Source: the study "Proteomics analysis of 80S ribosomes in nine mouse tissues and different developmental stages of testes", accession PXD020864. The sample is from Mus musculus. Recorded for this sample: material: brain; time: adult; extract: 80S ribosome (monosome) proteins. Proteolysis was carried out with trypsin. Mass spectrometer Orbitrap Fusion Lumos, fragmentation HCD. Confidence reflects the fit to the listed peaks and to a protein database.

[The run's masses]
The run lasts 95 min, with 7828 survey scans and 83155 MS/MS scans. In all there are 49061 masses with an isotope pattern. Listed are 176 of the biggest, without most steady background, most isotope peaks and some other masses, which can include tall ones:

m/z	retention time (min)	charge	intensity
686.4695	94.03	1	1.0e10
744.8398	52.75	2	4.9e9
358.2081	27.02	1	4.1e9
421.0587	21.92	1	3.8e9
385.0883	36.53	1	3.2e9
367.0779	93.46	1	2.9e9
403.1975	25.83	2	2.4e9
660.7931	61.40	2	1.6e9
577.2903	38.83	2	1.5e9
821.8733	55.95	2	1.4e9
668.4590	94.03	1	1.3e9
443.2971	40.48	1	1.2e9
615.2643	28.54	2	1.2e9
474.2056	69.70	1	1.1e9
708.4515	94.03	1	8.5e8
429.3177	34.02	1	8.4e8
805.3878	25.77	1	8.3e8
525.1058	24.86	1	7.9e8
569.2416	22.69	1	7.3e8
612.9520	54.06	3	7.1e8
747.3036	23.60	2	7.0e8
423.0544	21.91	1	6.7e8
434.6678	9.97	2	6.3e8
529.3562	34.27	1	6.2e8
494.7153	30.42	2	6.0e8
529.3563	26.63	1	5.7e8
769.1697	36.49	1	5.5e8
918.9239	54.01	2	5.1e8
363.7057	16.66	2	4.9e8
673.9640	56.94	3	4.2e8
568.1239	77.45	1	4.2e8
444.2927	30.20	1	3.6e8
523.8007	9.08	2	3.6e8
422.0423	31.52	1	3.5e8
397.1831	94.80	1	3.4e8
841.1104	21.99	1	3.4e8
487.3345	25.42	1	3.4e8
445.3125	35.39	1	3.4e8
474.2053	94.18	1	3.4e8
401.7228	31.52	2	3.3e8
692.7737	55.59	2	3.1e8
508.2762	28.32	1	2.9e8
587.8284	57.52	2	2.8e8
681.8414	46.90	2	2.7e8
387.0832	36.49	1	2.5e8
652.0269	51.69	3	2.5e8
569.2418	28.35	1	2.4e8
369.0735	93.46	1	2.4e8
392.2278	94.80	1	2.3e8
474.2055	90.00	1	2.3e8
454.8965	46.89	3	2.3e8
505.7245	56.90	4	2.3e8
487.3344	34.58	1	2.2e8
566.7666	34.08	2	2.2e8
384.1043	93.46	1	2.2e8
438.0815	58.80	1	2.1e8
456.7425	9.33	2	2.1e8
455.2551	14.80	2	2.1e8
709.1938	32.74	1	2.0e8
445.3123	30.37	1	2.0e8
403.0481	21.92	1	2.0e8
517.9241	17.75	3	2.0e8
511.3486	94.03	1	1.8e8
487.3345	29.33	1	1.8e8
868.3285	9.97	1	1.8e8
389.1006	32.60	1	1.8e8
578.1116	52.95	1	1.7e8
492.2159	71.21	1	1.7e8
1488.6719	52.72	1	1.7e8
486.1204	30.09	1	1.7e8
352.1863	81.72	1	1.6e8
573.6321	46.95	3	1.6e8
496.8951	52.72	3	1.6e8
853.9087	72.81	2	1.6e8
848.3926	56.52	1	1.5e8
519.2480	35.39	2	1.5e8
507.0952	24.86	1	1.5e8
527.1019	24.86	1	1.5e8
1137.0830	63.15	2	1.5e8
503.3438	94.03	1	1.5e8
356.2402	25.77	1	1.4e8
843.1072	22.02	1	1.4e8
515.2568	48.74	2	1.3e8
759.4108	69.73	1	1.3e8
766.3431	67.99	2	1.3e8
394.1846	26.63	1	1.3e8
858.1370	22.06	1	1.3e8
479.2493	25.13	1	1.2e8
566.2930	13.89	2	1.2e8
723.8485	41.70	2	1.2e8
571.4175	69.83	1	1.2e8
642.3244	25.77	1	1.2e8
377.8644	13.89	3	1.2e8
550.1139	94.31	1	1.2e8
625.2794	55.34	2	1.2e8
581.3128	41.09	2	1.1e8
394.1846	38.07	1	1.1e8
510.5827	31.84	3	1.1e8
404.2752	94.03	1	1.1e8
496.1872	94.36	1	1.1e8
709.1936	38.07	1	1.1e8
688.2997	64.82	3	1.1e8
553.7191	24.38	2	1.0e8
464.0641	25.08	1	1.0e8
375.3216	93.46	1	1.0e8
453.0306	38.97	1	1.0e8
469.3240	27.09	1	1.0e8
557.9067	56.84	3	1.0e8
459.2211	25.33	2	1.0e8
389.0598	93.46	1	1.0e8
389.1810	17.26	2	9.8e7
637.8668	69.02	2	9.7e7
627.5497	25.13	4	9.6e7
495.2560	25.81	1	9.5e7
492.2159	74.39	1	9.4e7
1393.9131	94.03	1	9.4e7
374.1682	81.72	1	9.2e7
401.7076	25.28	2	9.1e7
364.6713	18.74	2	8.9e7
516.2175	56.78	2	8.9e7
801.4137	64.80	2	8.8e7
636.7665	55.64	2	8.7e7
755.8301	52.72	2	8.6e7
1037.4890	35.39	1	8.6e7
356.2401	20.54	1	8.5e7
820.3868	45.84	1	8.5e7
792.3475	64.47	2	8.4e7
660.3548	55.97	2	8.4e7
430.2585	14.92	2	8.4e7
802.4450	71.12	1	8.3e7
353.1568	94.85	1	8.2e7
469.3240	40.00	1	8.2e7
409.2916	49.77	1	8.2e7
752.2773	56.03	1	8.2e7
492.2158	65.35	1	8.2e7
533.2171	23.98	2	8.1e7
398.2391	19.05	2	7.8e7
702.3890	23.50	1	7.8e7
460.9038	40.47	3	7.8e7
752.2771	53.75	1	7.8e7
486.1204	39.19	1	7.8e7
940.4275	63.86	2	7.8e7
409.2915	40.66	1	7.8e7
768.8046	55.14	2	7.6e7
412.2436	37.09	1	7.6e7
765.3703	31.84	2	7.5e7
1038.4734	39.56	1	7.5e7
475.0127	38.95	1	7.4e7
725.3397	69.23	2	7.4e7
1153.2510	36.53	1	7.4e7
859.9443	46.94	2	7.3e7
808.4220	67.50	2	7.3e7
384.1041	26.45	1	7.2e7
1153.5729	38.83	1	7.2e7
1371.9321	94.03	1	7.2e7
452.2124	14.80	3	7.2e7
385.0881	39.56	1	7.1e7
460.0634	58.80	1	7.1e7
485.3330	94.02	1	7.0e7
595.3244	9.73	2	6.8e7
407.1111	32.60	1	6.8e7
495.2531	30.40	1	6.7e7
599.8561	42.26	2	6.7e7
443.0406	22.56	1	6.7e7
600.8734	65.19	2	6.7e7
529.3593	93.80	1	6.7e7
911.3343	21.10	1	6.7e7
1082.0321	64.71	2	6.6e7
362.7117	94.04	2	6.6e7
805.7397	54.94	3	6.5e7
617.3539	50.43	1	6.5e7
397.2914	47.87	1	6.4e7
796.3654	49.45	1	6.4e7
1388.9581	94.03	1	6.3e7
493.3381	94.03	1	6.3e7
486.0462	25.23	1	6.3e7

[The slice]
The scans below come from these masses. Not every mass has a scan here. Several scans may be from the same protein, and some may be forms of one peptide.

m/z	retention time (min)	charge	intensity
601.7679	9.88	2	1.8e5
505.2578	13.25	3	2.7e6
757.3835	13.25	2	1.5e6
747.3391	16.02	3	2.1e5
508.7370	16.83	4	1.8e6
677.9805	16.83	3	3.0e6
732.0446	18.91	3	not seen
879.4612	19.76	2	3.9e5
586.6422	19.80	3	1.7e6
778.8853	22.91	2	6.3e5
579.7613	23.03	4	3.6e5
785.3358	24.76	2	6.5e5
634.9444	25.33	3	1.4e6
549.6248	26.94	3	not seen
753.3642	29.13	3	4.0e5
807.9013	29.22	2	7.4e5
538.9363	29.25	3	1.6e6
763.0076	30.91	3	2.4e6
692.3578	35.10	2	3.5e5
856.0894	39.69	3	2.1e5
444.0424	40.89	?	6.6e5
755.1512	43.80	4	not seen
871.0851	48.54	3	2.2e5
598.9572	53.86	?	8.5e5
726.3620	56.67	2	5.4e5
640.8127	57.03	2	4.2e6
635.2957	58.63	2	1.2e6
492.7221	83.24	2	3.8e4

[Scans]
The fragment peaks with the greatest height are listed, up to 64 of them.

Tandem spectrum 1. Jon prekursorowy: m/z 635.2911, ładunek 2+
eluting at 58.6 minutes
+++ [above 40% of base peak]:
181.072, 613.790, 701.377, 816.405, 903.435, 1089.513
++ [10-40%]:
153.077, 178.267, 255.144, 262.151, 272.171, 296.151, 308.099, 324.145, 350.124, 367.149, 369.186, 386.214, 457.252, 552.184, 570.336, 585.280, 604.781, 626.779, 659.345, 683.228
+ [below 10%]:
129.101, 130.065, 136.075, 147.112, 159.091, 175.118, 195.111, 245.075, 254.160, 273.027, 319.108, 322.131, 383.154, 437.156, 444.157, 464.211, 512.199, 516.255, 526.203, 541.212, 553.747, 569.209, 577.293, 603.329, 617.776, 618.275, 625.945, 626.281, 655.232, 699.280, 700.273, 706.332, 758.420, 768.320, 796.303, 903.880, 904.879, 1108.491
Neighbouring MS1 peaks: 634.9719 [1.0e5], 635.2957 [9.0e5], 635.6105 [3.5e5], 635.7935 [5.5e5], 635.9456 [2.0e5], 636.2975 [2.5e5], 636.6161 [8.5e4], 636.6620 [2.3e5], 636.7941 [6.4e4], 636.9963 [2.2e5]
Assignments: 175.12 (y1 +R), 272.17 (y2 +P), 386.21 (y3 +N), 457.25 (y4 +A), 570.34 (y5 +L), 701.38 (y6 +M), 816.41 (y7 +D), 903.44 (y8 +S), 1089.51 (y9 +W), 181.07 (b1 +[+43.0058]-H), 367.15 (b2 +W), 569.21 (b4 +SD), 254.16 (y2-H2O), 255.14 (y2-NH3), 369.19 (y3-NH3), 153.08 (a1), 541.21 (a4), 626.28 (precursor-H2O^2+), 626.78 (precursor-NH3^2+), 159.09 (Imm-W)
Plausible peptides:
1) [+43.0058]-HWSDMLANPR	90%
From: Synaptotagmin-1 (Syt1, P46096) (or a close relative)

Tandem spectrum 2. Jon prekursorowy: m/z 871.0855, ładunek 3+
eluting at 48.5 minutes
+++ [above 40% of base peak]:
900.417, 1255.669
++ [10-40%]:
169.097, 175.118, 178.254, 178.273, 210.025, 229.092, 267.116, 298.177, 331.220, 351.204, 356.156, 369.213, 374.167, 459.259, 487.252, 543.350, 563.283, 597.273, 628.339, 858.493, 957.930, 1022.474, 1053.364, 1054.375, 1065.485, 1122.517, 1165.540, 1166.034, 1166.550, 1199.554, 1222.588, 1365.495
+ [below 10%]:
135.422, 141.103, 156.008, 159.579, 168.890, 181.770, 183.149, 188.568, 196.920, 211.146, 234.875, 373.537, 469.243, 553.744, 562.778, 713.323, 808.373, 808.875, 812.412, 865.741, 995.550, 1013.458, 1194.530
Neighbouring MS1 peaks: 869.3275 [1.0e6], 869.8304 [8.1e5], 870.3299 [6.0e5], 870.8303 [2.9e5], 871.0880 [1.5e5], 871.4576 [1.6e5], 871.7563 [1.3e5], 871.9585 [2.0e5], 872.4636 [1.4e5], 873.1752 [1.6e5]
Assignments: 175.12 (y1 +R), 331.22 (y2 +R), 597.27 (y11^2+), 808.37 (y15^2+), 900.42 (y17^2+ +PS), 957.93 (y18^2+ +D), 1065.49 (y20^2+ +SQ), 1165.54 (y22^2+ +SL), 169.10 (b2 +AP), 369.21 (b4 +IS), 812.41 (b8), 1013.46 (y19-NH3^2+), 351.20 (b4-H2O), 141.10 (a2), 298.18 (int. PIS), 808.88 (y15^2+ M+1), 1166.03 (y22^2+ M+1)
Plausible peptides:
1) APISLSQDPSPPLN[+0.9840]GSTTSC[+57.0215]GPDRR	85%
From: Microtubule-associated protein 1A (Map1a, Q9QYR6)

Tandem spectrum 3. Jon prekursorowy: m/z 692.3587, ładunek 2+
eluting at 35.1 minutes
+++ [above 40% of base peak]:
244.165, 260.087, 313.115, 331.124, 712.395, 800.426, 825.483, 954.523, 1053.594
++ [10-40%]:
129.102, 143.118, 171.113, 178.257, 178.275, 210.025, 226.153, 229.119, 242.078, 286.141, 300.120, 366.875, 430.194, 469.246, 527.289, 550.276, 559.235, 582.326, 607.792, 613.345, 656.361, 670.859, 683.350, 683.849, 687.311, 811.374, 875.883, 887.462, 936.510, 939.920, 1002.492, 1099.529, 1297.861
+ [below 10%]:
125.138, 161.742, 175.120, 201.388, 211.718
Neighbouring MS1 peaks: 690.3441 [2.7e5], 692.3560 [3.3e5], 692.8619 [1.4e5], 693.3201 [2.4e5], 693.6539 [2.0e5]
Assignments: 244.17 (y2 +PK), 712.40 (y7), 825.48 (y8 +L), 954.52 (y9 +E), 1053.59 (y10 +V), 613.35 (y12^2+ +TA), 260.09 (b2 +[+43.0058]-DT), 331.12 (b3 +A), 430.19 (b4 +V), 559.24 (b5 +E), 129.10 (y1-H2O), 226.15 (y2-H2O), 936.51 (y9-H2O), 242.08 (b2-H2O), 313.12 (b3-H2O), 683.35 (precursor-H2O^2+), 683.85 (precursor-NH3^2+), 143.12 (int. AV-CO), 171.11 (int. AV), 229.12 (int. VE)
Plausible peptides:
1) [+43.0058]-DTAVELGKGPEPK	85%
From: Microtubule-associated protein 1A (Map1a, Q9QYR6)

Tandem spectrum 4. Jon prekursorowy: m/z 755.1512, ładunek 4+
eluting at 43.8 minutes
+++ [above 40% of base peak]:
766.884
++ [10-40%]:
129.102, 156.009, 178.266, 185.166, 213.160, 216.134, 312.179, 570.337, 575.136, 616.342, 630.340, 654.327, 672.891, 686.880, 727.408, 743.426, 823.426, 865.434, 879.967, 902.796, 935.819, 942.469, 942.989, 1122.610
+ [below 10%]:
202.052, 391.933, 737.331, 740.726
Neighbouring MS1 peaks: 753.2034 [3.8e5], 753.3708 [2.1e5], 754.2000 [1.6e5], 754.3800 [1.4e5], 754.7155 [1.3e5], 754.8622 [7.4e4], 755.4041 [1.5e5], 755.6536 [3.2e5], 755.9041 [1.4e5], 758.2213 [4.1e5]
Assignments: 312.18 (y2 +HR), 654.33 (y11^2+), 766.88 (y13^2+ +PQ), 823.43 (y14^2+ +I), 879.97 (y15^2+ +I), 935.82 (y24^3+), 213.16 (b2 +VL), 1122.61 (b10), 630.34 (b11^2+ +H), 686.88 (b12^2+ +I), 743.43 (b13^2+ +I), 185.17 (a2)
Plausible peptides:
1) VLVLEDRAPEHIIPQPTQTDRAPEHR	90%
From: Microtubule-associated protein 1A (Map1a, Q9QYR6)

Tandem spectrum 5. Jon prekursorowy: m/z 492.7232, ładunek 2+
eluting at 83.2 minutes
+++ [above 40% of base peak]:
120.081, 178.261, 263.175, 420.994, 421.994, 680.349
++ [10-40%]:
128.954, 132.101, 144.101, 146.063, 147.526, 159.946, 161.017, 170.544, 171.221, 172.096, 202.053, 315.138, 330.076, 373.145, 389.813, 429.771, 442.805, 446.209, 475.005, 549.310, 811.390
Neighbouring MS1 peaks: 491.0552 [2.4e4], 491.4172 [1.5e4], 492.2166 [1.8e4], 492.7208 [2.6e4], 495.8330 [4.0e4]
Assignments: 549.31 (y5), 680.35 (y6 +M), 811.39 (y7 +M), 146.06 (a1)
Plausible peptides:
1) [+42.0106]-MMMMALSK	70%
From: SWI/SNF-related matrix-associated actin-dependent regulator of chromatin subfamily B member 1 (Smarcb1, Q9Z0H3), if the peptide is right

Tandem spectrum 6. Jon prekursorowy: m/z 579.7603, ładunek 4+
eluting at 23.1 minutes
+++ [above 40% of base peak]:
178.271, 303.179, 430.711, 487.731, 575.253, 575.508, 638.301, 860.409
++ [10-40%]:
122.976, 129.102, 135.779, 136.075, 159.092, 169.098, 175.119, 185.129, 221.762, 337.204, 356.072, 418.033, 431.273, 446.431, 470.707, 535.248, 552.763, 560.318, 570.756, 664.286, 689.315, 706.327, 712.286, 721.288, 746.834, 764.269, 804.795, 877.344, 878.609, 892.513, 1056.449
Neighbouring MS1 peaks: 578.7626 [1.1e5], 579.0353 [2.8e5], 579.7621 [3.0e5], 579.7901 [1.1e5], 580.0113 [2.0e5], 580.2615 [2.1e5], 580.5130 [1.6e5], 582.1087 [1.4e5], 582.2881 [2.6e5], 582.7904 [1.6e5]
Assignments: 175.12 (y1 +R), 303.18 (y3 +GA), 431.27 (y4 +K), 560.32 (y5 +E), 337.20 (y6^2+ +L), 552.76 (y10^2+), 689.32 (y13^2+ +DGT), 746.83 (y14^2+ +D), 638.30 (b6), 721.29 (b13^2+), 712.29 (b13-H2O^2+), 575.25 (precursor-H2O^4+), 575.51 (precursor-NH3^4+), 159.09 (Imm-W)
Plausible peptides:
1) EAGRSHWDDGTNDSDLEKGAR	99%
From: Microtubule-associated protein 1A (Map1a, Q9QYR6)

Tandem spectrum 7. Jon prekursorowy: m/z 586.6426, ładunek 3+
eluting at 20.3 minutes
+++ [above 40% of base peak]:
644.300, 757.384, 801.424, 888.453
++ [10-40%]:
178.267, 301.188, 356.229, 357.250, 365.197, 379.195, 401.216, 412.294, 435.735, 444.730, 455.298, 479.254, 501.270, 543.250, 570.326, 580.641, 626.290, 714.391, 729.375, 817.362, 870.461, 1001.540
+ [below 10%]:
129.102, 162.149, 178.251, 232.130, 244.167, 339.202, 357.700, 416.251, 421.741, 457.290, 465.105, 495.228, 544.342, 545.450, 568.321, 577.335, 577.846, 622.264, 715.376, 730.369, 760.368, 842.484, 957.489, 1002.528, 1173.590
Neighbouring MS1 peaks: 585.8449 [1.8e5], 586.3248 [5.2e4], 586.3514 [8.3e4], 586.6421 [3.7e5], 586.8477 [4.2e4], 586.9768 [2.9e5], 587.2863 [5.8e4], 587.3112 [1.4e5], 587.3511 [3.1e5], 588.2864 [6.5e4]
Assignments: 301.19 (y3 +PGK), 457.29 (y4 +R), 714.39 (y6 +EQ), 357.70 (y6^2+), 801.42 (y7 +S), 401.22 (y7^2+), 888.45 (y8 +S), 444.73 (y8^2+), 1001.54 (y9 +L), 501.27 (y9^2+), 543.25 (b5), 644.30 (b6 +T), 757.38 (b7 +L), 379.20 (b7^2+), 870.46 (b8 +L), 435.74 (b8^2+), 957.49 (b9 +S), 479.25 (b9^2+), 1173.59 (b11 +SE), 729.38 (b13^2+ +QR), 129.10 (y1-H2O), 568.32 (y5-NH3), 626.29 (b6-H2O), 580.64 (precursor-H2O^3+)
Plausible peptides:
1) SSRPDTLLSSEQRPGK	99%
From: Microtubule-associated protein 1A (Map1a, Q9QYR6)

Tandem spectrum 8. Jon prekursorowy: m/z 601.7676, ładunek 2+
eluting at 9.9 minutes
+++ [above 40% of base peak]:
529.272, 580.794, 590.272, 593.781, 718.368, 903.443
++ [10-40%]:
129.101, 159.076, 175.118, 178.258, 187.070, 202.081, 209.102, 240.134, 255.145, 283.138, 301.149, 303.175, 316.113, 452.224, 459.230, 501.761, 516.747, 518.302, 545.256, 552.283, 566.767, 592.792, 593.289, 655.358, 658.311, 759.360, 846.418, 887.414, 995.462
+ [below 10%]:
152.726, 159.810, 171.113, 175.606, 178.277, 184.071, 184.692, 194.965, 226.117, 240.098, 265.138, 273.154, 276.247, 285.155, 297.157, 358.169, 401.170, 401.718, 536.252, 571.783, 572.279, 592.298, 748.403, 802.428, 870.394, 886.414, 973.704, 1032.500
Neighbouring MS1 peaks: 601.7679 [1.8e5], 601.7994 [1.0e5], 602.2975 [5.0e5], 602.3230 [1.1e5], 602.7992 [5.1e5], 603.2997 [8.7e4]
Assignments: 175.12 (y1 +R), 303.18 (y2 +Q), 529.27 (y4 +PE), 658.31 (y5 +E), 759.36 (y6 +T), 887.41 (y7 +Q), 187.07 (b2 +DA), 316.11 (b3 +E), 870.39 (y7-NH3), 159.08 (a2)
Plausible peptides:
1) DAEQTEPEQR	99%
From: Microtubule-associated protein 1A (Map1a, Q9QYR6)

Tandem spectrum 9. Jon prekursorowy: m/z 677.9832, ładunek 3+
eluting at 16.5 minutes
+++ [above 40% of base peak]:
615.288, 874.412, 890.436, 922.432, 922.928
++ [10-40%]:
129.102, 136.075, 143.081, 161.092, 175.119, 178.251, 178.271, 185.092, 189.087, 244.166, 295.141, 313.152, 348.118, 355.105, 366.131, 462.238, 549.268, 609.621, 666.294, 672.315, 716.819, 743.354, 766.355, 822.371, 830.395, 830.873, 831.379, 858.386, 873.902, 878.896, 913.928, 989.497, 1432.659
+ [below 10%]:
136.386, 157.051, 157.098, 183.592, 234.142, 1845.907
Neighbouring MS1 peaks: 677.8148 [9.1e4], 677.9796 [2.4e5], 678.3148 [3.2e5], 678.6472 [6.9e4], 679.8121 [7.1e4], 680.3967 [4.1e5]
Assignments: 234.14 (y2 +SK), 462.24 (y4 +PM), 549.27 (y5 +S), 743.35 (y7 +GH), 858.39 (y8 +D), 666.29 (y12^2+), 1432.66 (y13 +T), 716.82 (y13^2+), 766.36 (y14^2+ +V), 830.40 (y15^2+ +Q), 873.90 (y16^2+ +S), 922.43 (y17^2+ +P), 615.29 (y17^3+), 189.09 (b2 +ST), 129.10 (y1-H2O), 913.93 (y17-NH3^2+), 161.09 (a2), 672.32 (precursor-NH3^3+), 295.14 (int. PSQ-H2O), 313.15 (int. PSQ), 874.41 (y16^2+ M+1), 922.93 (y17^2+ M+1)
Plausible peptides:
1) STPSQVTSEEKDGHSPMSK	99%
From: Microtubule-associated protein 1A (Map1a, Q9QYR6)

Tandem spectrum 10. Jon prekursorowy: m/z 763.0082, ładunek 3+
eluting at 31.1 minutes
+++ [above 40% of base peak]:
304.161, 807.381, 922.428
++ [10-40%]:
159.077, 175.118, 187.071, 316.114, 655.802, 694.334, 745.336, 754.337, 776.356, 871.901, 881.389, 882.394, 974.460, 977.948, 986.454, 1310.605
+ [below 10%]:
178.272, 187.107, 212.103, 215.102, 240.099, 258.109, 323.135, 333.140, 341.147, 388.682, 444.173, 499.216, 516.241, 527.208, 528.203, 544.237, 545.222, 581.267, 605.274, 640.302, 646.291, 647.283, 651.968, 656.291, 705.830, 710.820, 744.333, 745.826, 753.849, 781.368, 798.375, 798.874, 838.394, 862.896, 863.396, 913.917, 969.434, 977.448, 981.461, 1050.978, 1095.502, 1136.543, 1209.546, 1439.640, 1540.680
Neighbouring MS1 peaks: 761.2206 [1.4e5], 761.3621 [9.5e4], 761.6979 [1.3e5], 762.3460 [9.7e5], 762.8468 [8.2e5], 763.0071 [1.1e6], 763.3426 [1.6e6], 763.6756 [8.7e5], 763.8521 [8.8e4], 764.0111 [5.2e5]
Compared with scan 8, the neutral mass is about 1084.48 Da heavier. Shared peaks include that scan's b2, b3 and y1.
Assignments: 175.12 (y1 +R), 304.16 (y2 +E), 516.24 (y4 +PD), 776.36 (y6 +PY), 388.68 (y6^2+), 974.46 (y8 +PT), 694.33 (y11^2+ +QRE), 807.38 (y13^2+ +PE), 871.90 (y14^2+ +E), 922.43 (y15^2+ +T), 986.45 (y16^2+ +Q), 1050.98 (y17^2+ +E), 187.07 (b2 +DA), 316.11 (b3 +E), 444.17 (b4 +Q), 545.22 (b5 +T), 499.22 (y4-NH3), 798.38 (y13-H2O^2+), 798.87 (y13-NH3^2+), 862.90 (y14-H2O^2+), 863.40 (y14-NH3^2+), 913.92 (y15-NH3^2+), 977.45 (y16-H2O^2+), 977.95 (y16-NH3^2+), 527.21 (b5-H2O), 159.08 (a2), 240.10 (int. EQ-H2O), 258.11 (int. EQ), 640.30 (int. PEQRE)
Plausible peptides:
1) DAEQTEPEQREPTPYPDER	99%
From: Microtubule-associated protein 1A (Map1a, Q9QYR6)

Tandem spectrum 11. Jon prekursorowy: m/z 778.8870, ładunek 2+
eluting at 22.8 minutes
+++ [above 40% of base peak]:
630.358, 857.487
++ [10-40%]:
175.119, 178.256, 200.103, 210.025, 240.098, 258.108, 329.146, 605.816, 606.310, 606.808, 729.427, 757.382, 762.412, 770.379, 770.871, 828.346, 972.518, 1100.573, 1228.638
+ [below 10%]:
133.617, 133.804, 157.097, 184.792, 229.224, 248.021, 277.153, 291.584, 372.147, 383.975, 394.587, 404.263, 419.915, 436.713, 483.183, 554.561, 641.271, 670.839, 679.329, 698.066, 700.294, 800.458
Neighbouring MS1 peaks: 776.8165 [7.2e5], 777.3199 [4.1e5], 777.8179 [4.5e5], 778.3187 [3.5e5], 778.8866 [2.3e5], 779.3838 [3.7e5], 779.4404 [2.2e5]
Assignments: 175.12 (y1 +R), 404.26 (y3 +KT), 630.36 (y5 +PE), 729.43 (y6 +V), 800.46 (y7 +A), 857.49 (y8 +G), 972.52 (y9 +D), 1100.57 (y10 +Q), 1228.64 (y11 +Q), 200.10 (b2 +[+43.0058]-GV), 329.15 (b3 +E), 700.29 (b6 +QQD), 828.35 (b8 +GA), 605.82 (y11-H2O^2+), 606.31 (y11-NH3^2+), 770.38 (precursor-NH3^2+), 240.10 (int. EQ-H2O), 258.11 (int. EQ), 606.81 (y11-NH3^2+ M+1)
Plausible peptides:
1) [+43.0058]-GVEQQDGAVPEKTR	80%
From: Microtubule-associated protein 1A (Map1a, Q9QYR6), if the peptide is right

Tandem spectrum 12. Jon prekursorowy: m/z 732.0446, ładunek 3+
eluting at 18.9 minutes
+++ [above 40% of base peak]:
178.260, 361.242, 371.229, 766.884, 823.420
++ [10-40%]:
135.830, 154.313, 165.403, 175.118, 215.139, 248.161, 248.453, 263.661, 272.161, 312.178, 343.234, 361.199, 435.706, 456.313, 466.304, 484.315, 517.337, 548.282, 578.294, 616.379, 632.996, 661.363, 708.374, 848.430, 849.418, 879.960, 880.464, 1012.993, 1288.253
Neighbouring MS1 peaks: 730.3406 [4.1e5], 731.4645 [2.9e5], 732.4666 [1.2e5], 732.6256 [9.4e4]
Assignments: 175.12 (y1 +R), 312.18 (y2 +H), 766.88 (y13^2+), 823.42 (y14^2+ +I), 879.96 (y15^2+ +I), 548.28 (b5), 661.36 (b6 +I), 880.46 (y15^2+ M+1)
Plausible peptides:
1) APEHIIPQPTQTDRAPEHR as its M+1 isotope	90%
From: Microtubule-associated protein 1A (Map1a, Q9QYR6)

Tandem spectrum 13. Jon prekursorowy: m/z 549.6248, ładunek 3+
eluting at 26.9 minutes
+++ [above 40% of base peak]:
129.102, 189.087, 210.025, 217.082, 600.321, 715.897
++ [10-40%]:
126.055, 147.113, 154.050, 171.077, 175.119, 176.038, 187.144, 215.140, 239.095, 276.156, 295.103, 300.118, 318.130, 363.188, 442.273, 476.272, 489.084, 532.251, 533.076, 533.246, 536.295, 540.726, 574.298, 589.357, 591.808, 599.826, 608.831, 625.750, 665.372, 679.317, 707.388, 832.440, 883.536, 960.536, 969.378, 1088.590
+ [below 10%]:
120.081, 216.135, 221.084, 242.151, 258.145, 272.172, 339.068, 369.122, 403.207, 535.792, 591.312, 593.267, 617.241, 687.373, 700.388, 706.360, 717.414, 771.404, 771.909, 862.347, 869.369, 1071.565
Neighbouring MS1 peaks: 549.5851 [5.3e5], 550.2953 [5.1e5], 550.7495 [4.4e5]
Assignments: 147.11 (y1 +K), 276.16 (y2 +E), 363.19 (y3 +S), 476.27 (y4 +L), 589.36 (y5 +I), 717.41 (y6 +Q), 832.44 (y7 +D), 960.54 (y8 +K), 1088.59 (y9 +Q), 608.83 (y10^2+ +Q), 665.37 (y11^2+ +L), 715.90 (y12^2+ +T), 217.08 (b2 +SE), 318.13 (b3 +T), 129.10 (y1-H2O), 258.15 (y2-H2O), 700.39 (y6-NH3), 1071.57 (y9-NH3), 535.79 (y9-H2O^2+), 599.83 (y10-H2O^2+), 600.32 (y10-NH3^2+), 707.39 (y12-NH3^2+), 771.91 (y13-NH3^2+), 300.12 (b3-H2O), 189.09 (a2), 187.14 (int. TL-CO), 215.14 (int. TL), 242.15 (int. LQ)
Plausible peptides:
1) SETLQQKDQILSEK	99%
From: Microtubule-associated protein 1A (Map1a, Q9QYR6)

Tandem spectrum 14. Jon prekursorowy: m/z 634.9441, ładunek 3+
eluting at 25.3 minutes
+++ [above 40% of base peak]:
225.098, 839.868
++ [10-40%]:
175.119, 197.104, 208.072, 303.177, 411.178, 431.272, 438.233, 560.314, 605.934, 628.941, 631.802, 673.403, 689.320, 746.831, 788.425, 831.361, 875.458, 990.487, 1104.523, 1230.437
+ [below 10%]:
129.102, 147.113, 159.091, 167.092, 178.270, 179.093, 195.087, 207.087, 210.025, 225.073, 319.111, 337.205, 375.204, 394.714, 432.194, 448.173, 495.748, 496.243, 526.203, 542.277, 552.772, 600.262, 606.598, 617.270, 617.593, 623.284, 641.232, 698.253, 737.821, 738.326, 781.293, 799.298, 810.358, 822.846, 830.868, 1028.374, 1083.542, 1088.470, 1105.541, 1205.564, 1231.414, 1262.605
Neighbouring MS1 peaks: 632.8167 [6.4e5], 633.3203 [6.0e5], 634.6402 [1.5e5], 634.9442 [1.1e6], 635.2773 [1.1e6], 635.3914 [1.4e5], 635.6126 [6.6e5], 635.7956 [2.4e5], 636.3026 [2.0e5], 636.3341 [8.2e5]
Compared with scan 6, the neutral mass is about 413.20 Da lighter. Shared peaks include that scan's y1, y3, y4, y5, y6^2+, y10^2+, y13^2+ and y14^2+. Shifted by that mass: that scan's b6 to 225.10 (b2 here).
Assignments: 175.12 (y1 +R), 303.18 (y3 +GA), 431.27 (y4 +K), 560.31 (y5 +E), 673.40 (y6 +L), 337.21 (y6^2+), 788.43 (y7 +D), 394.71 (y7^2+), 875.46 (y8 +S), 438.23 (y8^2+), 990.49 (y9 +D), 495.75 (y9^2+), 1104.52 (y10 +N), 552.77 (y10^2+), 1205.56 (y11 +T), 1262.61 (y12 +G), 631.80 (y12^2+), 689.32 (y13^2+ +D), 746.83 (y14^2+ +D), 839.87 (y15^2+ +W), 605.93 (y16^3+ +H), 225.10 (b2 +SH), 411.18 (b3 +W), 526.20 (b4 +D), 641.23 (b5 +D), 698.25 (b6 +G), 799.30 (b7 +T), 1028.37 (b9 +ND), 1230.44 (b11 +SD), 623.28 (y12-NH3^2+), 737.82 (y14-H2O^2+), 738.33 (y14-NH3^2+), 830.87 (y15-H2O^2+), 831.36 (y15-NH3^2+), 207.09 (b2-H2O), 781.29 (b7-H2O), 448.17 (b8-H2O^2+), 197.10 (a2), 628.94 (precursor-H2O^3+), 159.09 (Imm-W)
Plausible peptides:
1) SHWDDGTNDSDLEKGAR	99%
From: Microtubule-associated protein 1A (Map1a, Q9QYR6)

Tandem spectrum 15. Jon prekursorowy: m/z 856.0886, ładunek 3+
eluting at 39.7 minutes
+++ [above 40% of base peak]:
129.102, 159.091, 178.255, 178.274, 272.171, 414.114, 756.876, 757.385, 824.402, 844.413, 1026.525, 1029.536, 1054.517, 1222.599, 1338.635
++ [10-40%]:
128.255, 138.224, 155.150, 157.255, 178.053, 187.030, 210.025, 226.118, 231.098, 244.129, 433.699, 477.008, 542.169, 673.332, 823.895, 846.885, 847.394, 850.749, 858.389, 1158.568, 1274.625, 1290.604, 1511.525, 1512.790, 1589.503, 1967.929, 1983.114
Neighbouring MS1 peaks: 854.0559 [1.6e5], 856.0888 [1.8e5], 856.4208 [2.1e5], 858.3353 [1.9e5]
Assignments: 757.39 (y6), 844.41 (y7 +S), 1029.54 (y9 +GK), 1158.57 (y10 +E), 756.88 (y13^2+ +PAW), 231.10 (b2 +ET), 858.39 (b8), 1054.52 (b10 +PV), 1222.60 (b12 +PA), 1026.53 (a10), 159.09 (Imm-W)
Plausible peptides:
1) ETSPTRGEPVPAWEGKSPEQEVR	90%
From: Microtubule-associated protein 1A (Map1a, Q9QYR6)

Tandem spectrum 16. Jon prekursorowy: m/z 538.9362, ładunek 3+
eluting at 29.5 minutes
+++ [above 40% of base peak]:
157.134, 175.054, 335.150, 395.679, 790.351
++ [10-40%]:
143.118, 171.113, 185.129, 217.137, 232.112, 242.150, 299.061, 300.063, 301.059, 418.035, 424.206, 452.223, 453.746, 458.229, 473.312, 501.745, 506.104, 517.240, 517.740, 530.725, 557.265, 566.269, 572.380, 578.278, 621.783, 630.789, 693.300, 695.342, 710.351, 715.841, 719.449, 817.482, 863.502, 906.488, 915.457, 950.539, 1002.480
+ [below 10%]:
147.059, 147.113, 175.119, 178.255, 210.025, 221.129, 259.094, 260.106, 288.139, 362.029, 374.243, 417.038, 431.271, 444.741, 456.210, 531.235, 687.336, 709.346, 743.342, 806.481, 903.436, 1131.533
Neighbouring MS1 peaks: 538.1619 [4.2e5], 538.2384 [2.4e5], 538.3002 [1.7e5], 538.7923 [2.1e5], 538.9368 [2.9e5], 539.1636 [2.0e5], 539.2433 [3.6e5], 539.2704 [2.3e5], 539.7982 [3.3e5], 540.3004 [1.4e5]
Assignments: 175.12 (y1 +R), 431.27 (y4 +GKA), 915.46 (y8), 458.23 (y8^2+), 1002.48 (y9 +S), 501.75 (y9^2+), 1131.53 (y10 +E), 566.27 (y10^2+), 630.79 (y11^2+ +E), 687.34 (y12^2+ +L), 715.84 (y13^2+ +G), 185.13 (b2 +AL), 242.15 (b3 +G), 557.27 (y10-H2O^2+), 621.78 (y11-H2O^2+), 157.13 (a2)
Plausible peptides:
1) ALGLEESPEEEGKAR	99%
From: Microtubule-associated protein 1A (Map1a, Q9QYR6)
Probably co-isolated: GASGSFVVVQK, charge 2, m/z 539.80; its peaks: 147.11 (y1), 374.24 (y3), 473.31 (y4), 572.38 (y5), 719.45 (y6), 806.48 (y7), 863.50 (y8)

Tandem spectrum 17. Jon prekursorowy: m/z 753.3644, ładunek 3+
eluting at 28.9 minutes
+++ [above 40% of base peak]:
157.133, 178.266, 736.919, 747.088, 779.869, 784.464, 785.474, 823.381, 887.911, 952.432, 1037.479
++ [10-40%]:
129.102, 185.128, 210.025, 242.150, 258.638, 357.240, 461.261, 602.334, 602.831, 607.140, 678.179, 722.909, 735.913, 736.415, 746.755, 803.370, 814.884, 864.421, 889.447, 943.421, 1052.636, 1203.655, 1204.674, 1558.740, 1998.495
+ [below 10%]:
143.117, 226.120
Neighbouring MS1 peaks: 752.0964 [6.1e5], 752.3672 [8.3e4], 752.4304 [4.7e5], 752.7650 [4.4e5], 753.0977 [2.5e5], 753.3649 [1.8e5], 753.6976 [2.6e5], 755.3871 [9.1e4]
Relative to scan 16, this peptide measures about 643.28 Da heavier. The peaks in common include that scan's b2 and b3. Moved by the same mass, divided by the ion's charge: scan 16's y8 to 1558.74 (y13 here), y8^2+ to 779.87 (y13^2+ here), y9^2+ to 823.38 (y14^2+ here), y10^2+ to 887.91 (y15^2+ here), y11^2+ to 952.43 (y16^2+ here).
Assignments: 889.45 (y7), 1558.74 (y13), 779.87 (y13^2+), 823.38 (y14^2+ +S), 887.91 (y15^2+ +E), 952.43 (y16^2+ +E), 1037.48 (y18^2+ +GL), 185.13 (b2 +AL), 242.15 (b3 +G), 129.10 (y1-H2O), 814.88 (y14-NH3^2+), 943.42 (y16-H2O^2+), 157.13 (a2)
Plausible peptides:
1) ALGLEESPEEEGKAREQEEK	90%
From: Microtubule-associated protein 1A (Map1a, Q9QYR6)

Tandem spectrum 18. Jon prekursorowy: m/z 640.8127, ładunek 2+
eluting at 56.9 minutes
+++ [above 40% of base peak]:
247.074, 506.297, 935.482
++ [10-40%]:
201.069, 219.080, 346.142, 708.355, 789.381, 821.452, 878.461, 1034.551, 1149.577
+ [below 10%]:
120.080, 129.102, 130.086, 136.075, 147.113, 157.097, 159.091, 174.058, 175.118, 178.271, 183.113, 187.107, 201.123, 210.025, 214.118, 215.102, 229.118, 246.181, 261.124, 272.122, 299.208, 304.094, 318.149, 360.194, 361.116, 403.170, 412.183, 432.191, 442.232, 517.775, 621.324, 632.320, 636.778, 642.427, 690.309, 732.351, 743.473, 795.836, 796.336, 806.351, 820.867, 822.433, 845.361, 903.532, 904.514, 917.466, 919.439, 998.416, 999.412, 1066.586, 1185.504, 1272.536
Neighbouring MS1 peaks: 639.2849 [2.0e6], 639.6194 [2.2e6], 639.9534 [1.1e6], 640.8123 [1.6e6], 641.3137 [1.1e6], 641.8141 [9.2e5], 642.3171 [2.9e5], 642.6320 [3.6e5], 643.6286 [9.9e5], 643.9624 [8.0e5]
Assignments: 147.11 (y1 +K), 246.18 (y2 +V), 506.30 (y4 +PY), 621.32 (y5 +D), 708.36 (y6 +S), 878.46 (y8 +GL), 935.48 (y9 +G), 1034.55 (y10 +V), 517.78 (y10^2+), 1149.58 (y11 +D), 247.07 (b2 +MD), 346.14 (b3 +V), 129.10 (y1-H2O), 130.09 (y1-NH3), 917.47 (y9-H2O), 219.08 (a2), 318.15 (a3), 157.10 (int. VG), 183.11 (int. LS-H2O), 187.11 (int. DV-CO), 201.12 (int. LS), 214.12 (int. VGG), 215.10 (int. DV), 261.12 (int. PY), 272.12 (int. DVG), 360.19 (int. PYV), 136.08 (Imm-Y)
Plausible peptides:
1) MDVGGLSDPYVK	99%
From: Synaptotagmin-1 (Syt1, P46096) (or a close relative)

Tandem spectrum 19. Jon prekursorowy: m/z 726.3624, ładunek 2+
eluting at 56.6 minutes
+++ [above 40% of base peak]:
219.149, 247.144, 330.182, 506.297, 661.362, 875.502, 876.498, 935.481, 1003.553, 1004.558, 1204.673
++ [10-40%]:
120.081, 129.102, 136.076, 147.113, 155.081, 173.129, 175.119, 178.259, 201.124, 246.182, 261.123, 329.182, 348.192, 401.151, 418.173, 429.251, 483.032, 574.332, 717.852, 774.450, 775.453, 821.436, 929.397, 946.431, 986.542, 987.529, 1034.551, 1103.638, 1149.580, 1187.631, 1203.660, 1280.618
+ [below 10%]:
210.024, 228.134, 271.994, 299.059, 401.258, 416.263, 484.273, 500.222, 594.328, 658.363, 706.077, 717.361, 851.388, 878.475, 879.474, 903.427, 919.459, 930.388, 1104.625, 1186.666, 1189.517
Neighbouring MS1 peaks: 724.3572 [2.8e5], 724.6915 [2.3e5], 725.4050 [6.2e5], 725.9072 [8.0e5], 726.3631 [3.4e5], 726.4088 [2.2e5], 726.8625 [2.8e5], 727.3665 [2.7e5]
Relative to scan 18, the neutral mass is about 171.10 Da heavier. The peaks in common include that scan's y1, y2, y4, y8, y9, y10 and y11. Shifted by that mass: scan 18's b2 to 418.17 (b3 here).
Assignments: 147.11 (y1 +K), 246.18 (y2 +V), 506.30 (y4 +PY), 821.44 (y7 +LSD), 878.48 (y8 +G), 935.48 (y9 +G), 1034.55 (y10 +V), 1149.58 (y11 +D), 1280.62 (y12 +M), 418.17 (b3 +[+43.0058]-KMD), 946.43 (b9), 129.10 (y1-H2O), 401.15 (b3-NH3), 500.22 (b4-NH3), 929.40 (b9-NH3), 1189.52 (b11-NH3), 717.36 (precursor-H2O^2+), 717.85 (precursor-NH3^2+), 228.13 (int. GGL), 136.08 (Imm-Y), 879.47 (y8 M+1)
Plausible peptides:
1) [+43.0058]-KMDVGGLSDPYVK	75%
2) K[+43.0058]MDVGGLSDPYVK	15%
From: Synaptotagmin-1 (Syt1, P46096) (or a close relative)

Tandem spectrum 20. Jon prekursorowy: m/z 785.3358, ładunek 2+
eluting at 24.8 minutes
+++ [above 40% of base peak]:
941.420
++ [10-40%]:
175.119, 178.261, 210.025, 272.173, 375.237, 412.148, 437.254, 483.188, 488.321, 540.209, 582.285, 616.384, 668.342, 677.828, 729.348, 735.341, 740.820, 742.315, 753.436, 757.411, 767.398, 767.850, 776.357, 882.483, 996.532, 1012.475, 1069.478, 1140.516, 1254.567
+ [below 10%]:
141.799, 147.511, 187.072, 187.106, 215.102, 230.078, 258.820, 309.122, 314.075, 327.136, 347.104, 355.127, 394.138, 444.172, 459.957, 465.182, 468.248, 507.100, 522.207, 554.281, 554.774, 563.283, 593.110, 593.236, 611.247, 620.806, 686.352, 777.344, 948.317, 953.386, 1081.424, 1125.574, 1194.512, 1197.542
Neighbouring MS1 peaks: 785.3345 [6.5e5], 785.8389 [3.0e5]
Assignments: 468.25 (y4), 729.35 (y7 +SSS), 941.42 (y9 +PD), 1012.48 (y10 +A), 1069.48 (y11 +G), 1140.52 (y12 +A), 1197.54 (y13 +G), 1254.57 (y14 +G), 187.07 (b2 +EG), 355.13 (b4-H2O), 412.15 (b5-H2O), 483.19 (b6-H2O), 540.21 (b7-H2O), 611.25 (b8-H2O)
Plausible peptides:
1) EGEGGAGAPDSSSFSSK	99%
From: Microtubule-associated protein 1A (Map1a, Q9QYR6)

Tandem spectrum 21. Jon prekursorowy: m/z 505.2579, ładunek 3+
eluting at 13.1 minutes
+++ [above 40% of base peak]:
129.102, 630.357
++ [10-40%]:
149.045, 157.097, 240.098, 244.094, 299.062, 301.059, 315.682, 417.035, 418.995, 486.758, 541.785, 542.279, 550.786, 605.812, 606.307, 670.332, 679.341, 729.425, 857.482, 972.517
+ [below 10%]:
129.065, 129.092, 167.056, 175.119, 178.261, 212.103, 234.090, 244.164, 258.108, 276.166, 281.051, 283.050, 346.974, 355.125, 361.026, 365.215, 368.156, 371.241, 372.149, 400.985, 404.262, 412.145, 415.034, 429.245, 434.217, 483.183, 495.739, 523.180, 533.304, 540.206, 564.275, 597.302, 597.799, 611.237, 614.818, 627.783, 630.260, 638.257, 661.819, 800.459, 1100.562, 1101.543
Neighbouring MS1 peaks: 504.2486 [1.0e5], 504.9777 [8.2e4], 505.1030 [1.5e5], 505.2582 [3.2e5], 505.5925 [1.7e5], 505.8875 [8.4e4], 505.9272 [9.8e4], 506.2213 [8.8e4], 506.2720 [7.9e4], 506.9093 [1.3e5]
Assignments: 175.12 (y1 +R), 276.17 (y2 +T), 404.26 (y3 +K), 533.30 (y4 +E), 630.36 (y5 +P), 315.68 (y5^2+), 729.43 (y6 +V), 365.22 (y6^2+), 800.46 (y7 +A), 857.48 (y8 +G), 429.25 (y8^2+), 972.52 (y9 +D), 486.76 (y9^2+), 1100.56 (y10 +Q), 550.79 (y10^2+), 614.82 (y11^2+ +Q), 679.34 (y12^2+ +E), 157.10 (b2 +GV), 670.33 (b13^2+), 541.79 (y10-H2O^2+), 542.28 (y10-NH3^2+), 605.81 (y11-H2O^2+), 606.31 (y11-NH3^2+), 661.82 (b13-NH3^2+), 129.10 (a2), 129.07 (int. GA), 240.10 (int. EQ-H2O), 244.09 (int. QD), 258.11 (int. EQ), 372.15 (int. QQD)
Plausible peptides:
1) GVEQQDGAVPEKTR	99%
From: Microtubule-associated protein 1A (Map1a, Q9QYR6)

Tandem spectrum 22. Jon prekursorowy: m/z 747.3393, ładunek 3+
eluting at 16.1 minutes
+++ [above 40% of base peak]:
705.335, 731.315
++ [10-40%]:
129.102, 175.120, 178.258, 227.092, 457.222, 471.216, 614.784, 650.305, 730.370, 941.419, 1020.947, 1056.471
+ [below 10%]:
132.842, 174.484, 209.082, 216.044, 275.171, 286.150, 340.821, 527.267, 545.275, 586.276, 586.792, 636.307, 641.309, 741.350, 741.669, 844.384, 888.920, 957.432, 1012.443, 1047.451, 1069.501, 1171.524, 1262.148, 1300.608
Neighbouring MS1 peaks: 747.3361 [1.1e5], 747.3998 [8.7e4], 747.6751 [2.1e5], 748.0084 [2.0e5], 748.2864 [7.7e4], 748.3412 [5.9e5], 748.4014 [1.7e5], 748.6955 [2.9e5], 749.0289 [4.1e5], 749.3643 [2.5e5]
Assignments: 844.38 (y8), 941.42 (y9 +P), 471.22 (y9^2+), 1012.44 (y10 +A), 1069.50 (y11 +G), 1020.95 (y21^2+), 1056.47 (y22^2+ +A), 1171.52 (b12), 586.28 (b12^2+), 614.78 (b13^2+ +G), 650.31 (b14^2+ +A), 1047.45 (b22^2+), 129.10 (y1-H2O), 641.31 (b14-H2O^2+), 741.35 (precursor-H2O^3+), 741.67 (precursor-NH3^3+)
Plausible peptides:
1) KAEGEREGEGGAGAPDSSSFSSK	90%
From: Microtubule-associated protein 1A (Map1a, Q9QYR6)

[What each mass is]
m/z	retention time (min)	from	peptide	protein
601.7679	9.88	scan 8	DAEQTEPEQR	Map1a
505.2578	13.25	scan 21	GVEQQDGAVPEKTR	Map1a
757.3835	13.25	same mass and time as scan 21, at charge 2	GVEQQDGAVPEKTR	Map1a
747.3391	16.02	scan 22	KAEGEREGEGGAGAPDSSSFSSK	Map1a
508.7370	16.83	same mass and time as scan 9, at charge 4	STPSQVTSEEKDGHSPMSK	Map1a
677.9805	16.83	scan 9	STPSQVTSEEKDGHSPMSK	Map1a
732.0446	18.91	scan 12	APEHIIPQPTQTDRAPEHR as its M+1 isotope	Map1a
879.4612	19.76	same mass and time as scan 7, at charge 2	SSRPDTLLSSEQRPGK	Map1a
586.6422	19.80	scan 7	SSRPDTLLSSEQRPGK	Map1a
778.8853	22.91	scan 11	[+43.0058]-GVEQQDGAVPEKTR (uncertain)	Map1a, if the peptide is right
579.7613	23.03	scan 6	EAGRSHWDDGTNDSDLEKGAR	Map1a
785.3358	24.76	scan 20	EGEGGAGAPDSSSFSSK	Map1a
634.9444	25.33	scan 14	SHWDDGTNDSDLEKGAR	Map1a
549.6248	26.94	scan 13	SETLQQKDQILSEK	Map1a
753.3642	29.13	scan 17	ALGLEESPEEEGKAREQEEK	Map1a
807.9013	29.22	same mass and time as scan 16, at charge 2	ALGLEESPEEEGKAR	Map1a
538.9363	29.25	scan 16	ALGLEESPEEEGKAR	Map1a
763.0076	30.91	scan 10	DAEQTEPEQREPTPYPDER	Map1a
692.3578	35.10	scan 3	[+43.0058]-DTAVELGKGPEPK	Map1a
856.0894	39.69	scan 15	ETSPTRGEPVPAWEGKSPEQEVR	Map1a
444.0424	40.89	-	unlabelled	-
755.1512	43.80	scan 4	VLVLEDRAPEHIIPQPTQTDRAPEHR	Map1a
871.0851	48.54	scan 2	APISLSQDPSPPLN[+0.9840]GSTTSC[+57.0215]GPDRR	Map1a
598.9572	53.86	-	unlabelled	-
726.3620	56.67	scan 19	[+43.0058]-KMDVGGLSDPYVK (site uncertain)	Syt1 (or a close relative)
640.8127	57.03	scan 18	MDVGGLSDPYVK	Syt1 (or a close relative)
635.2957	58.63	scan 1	[+43.0058]-HWSDMLANPR	Syt1 (or a close relative)
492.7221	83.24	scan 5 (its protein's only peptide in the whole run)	[+42.0106]-MMMMALSK (uncertain)	Smarcb1, if the peptide is right (rests on one peptide)

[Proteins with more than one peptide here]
- Scans 1, 18 and 19: 3 peptides of Synaptotagmin-1 (Syt1, P46096). These scans cover residues 301-313 and 389-398 of its 421 residues. Each could also come from a close relative.
- Scans 2, 3, 4, 6, 7, 8, 9, 10, 12, 13, 14, 15, 16, 17, 20, 21 and 22: 17 peptides of Microtubule-associated protein 1A (Map1a, Q9QYR6). These scans cover residues 1349-1362, 1404-1416, 1479-1504, 1586-1619, 1632-1654, 1882-1904, 1916-1934, 2039-2063, 2069-2089, 2378-2393 and 2623-2641 of its 2776 residues. Scan 11 may belong here too.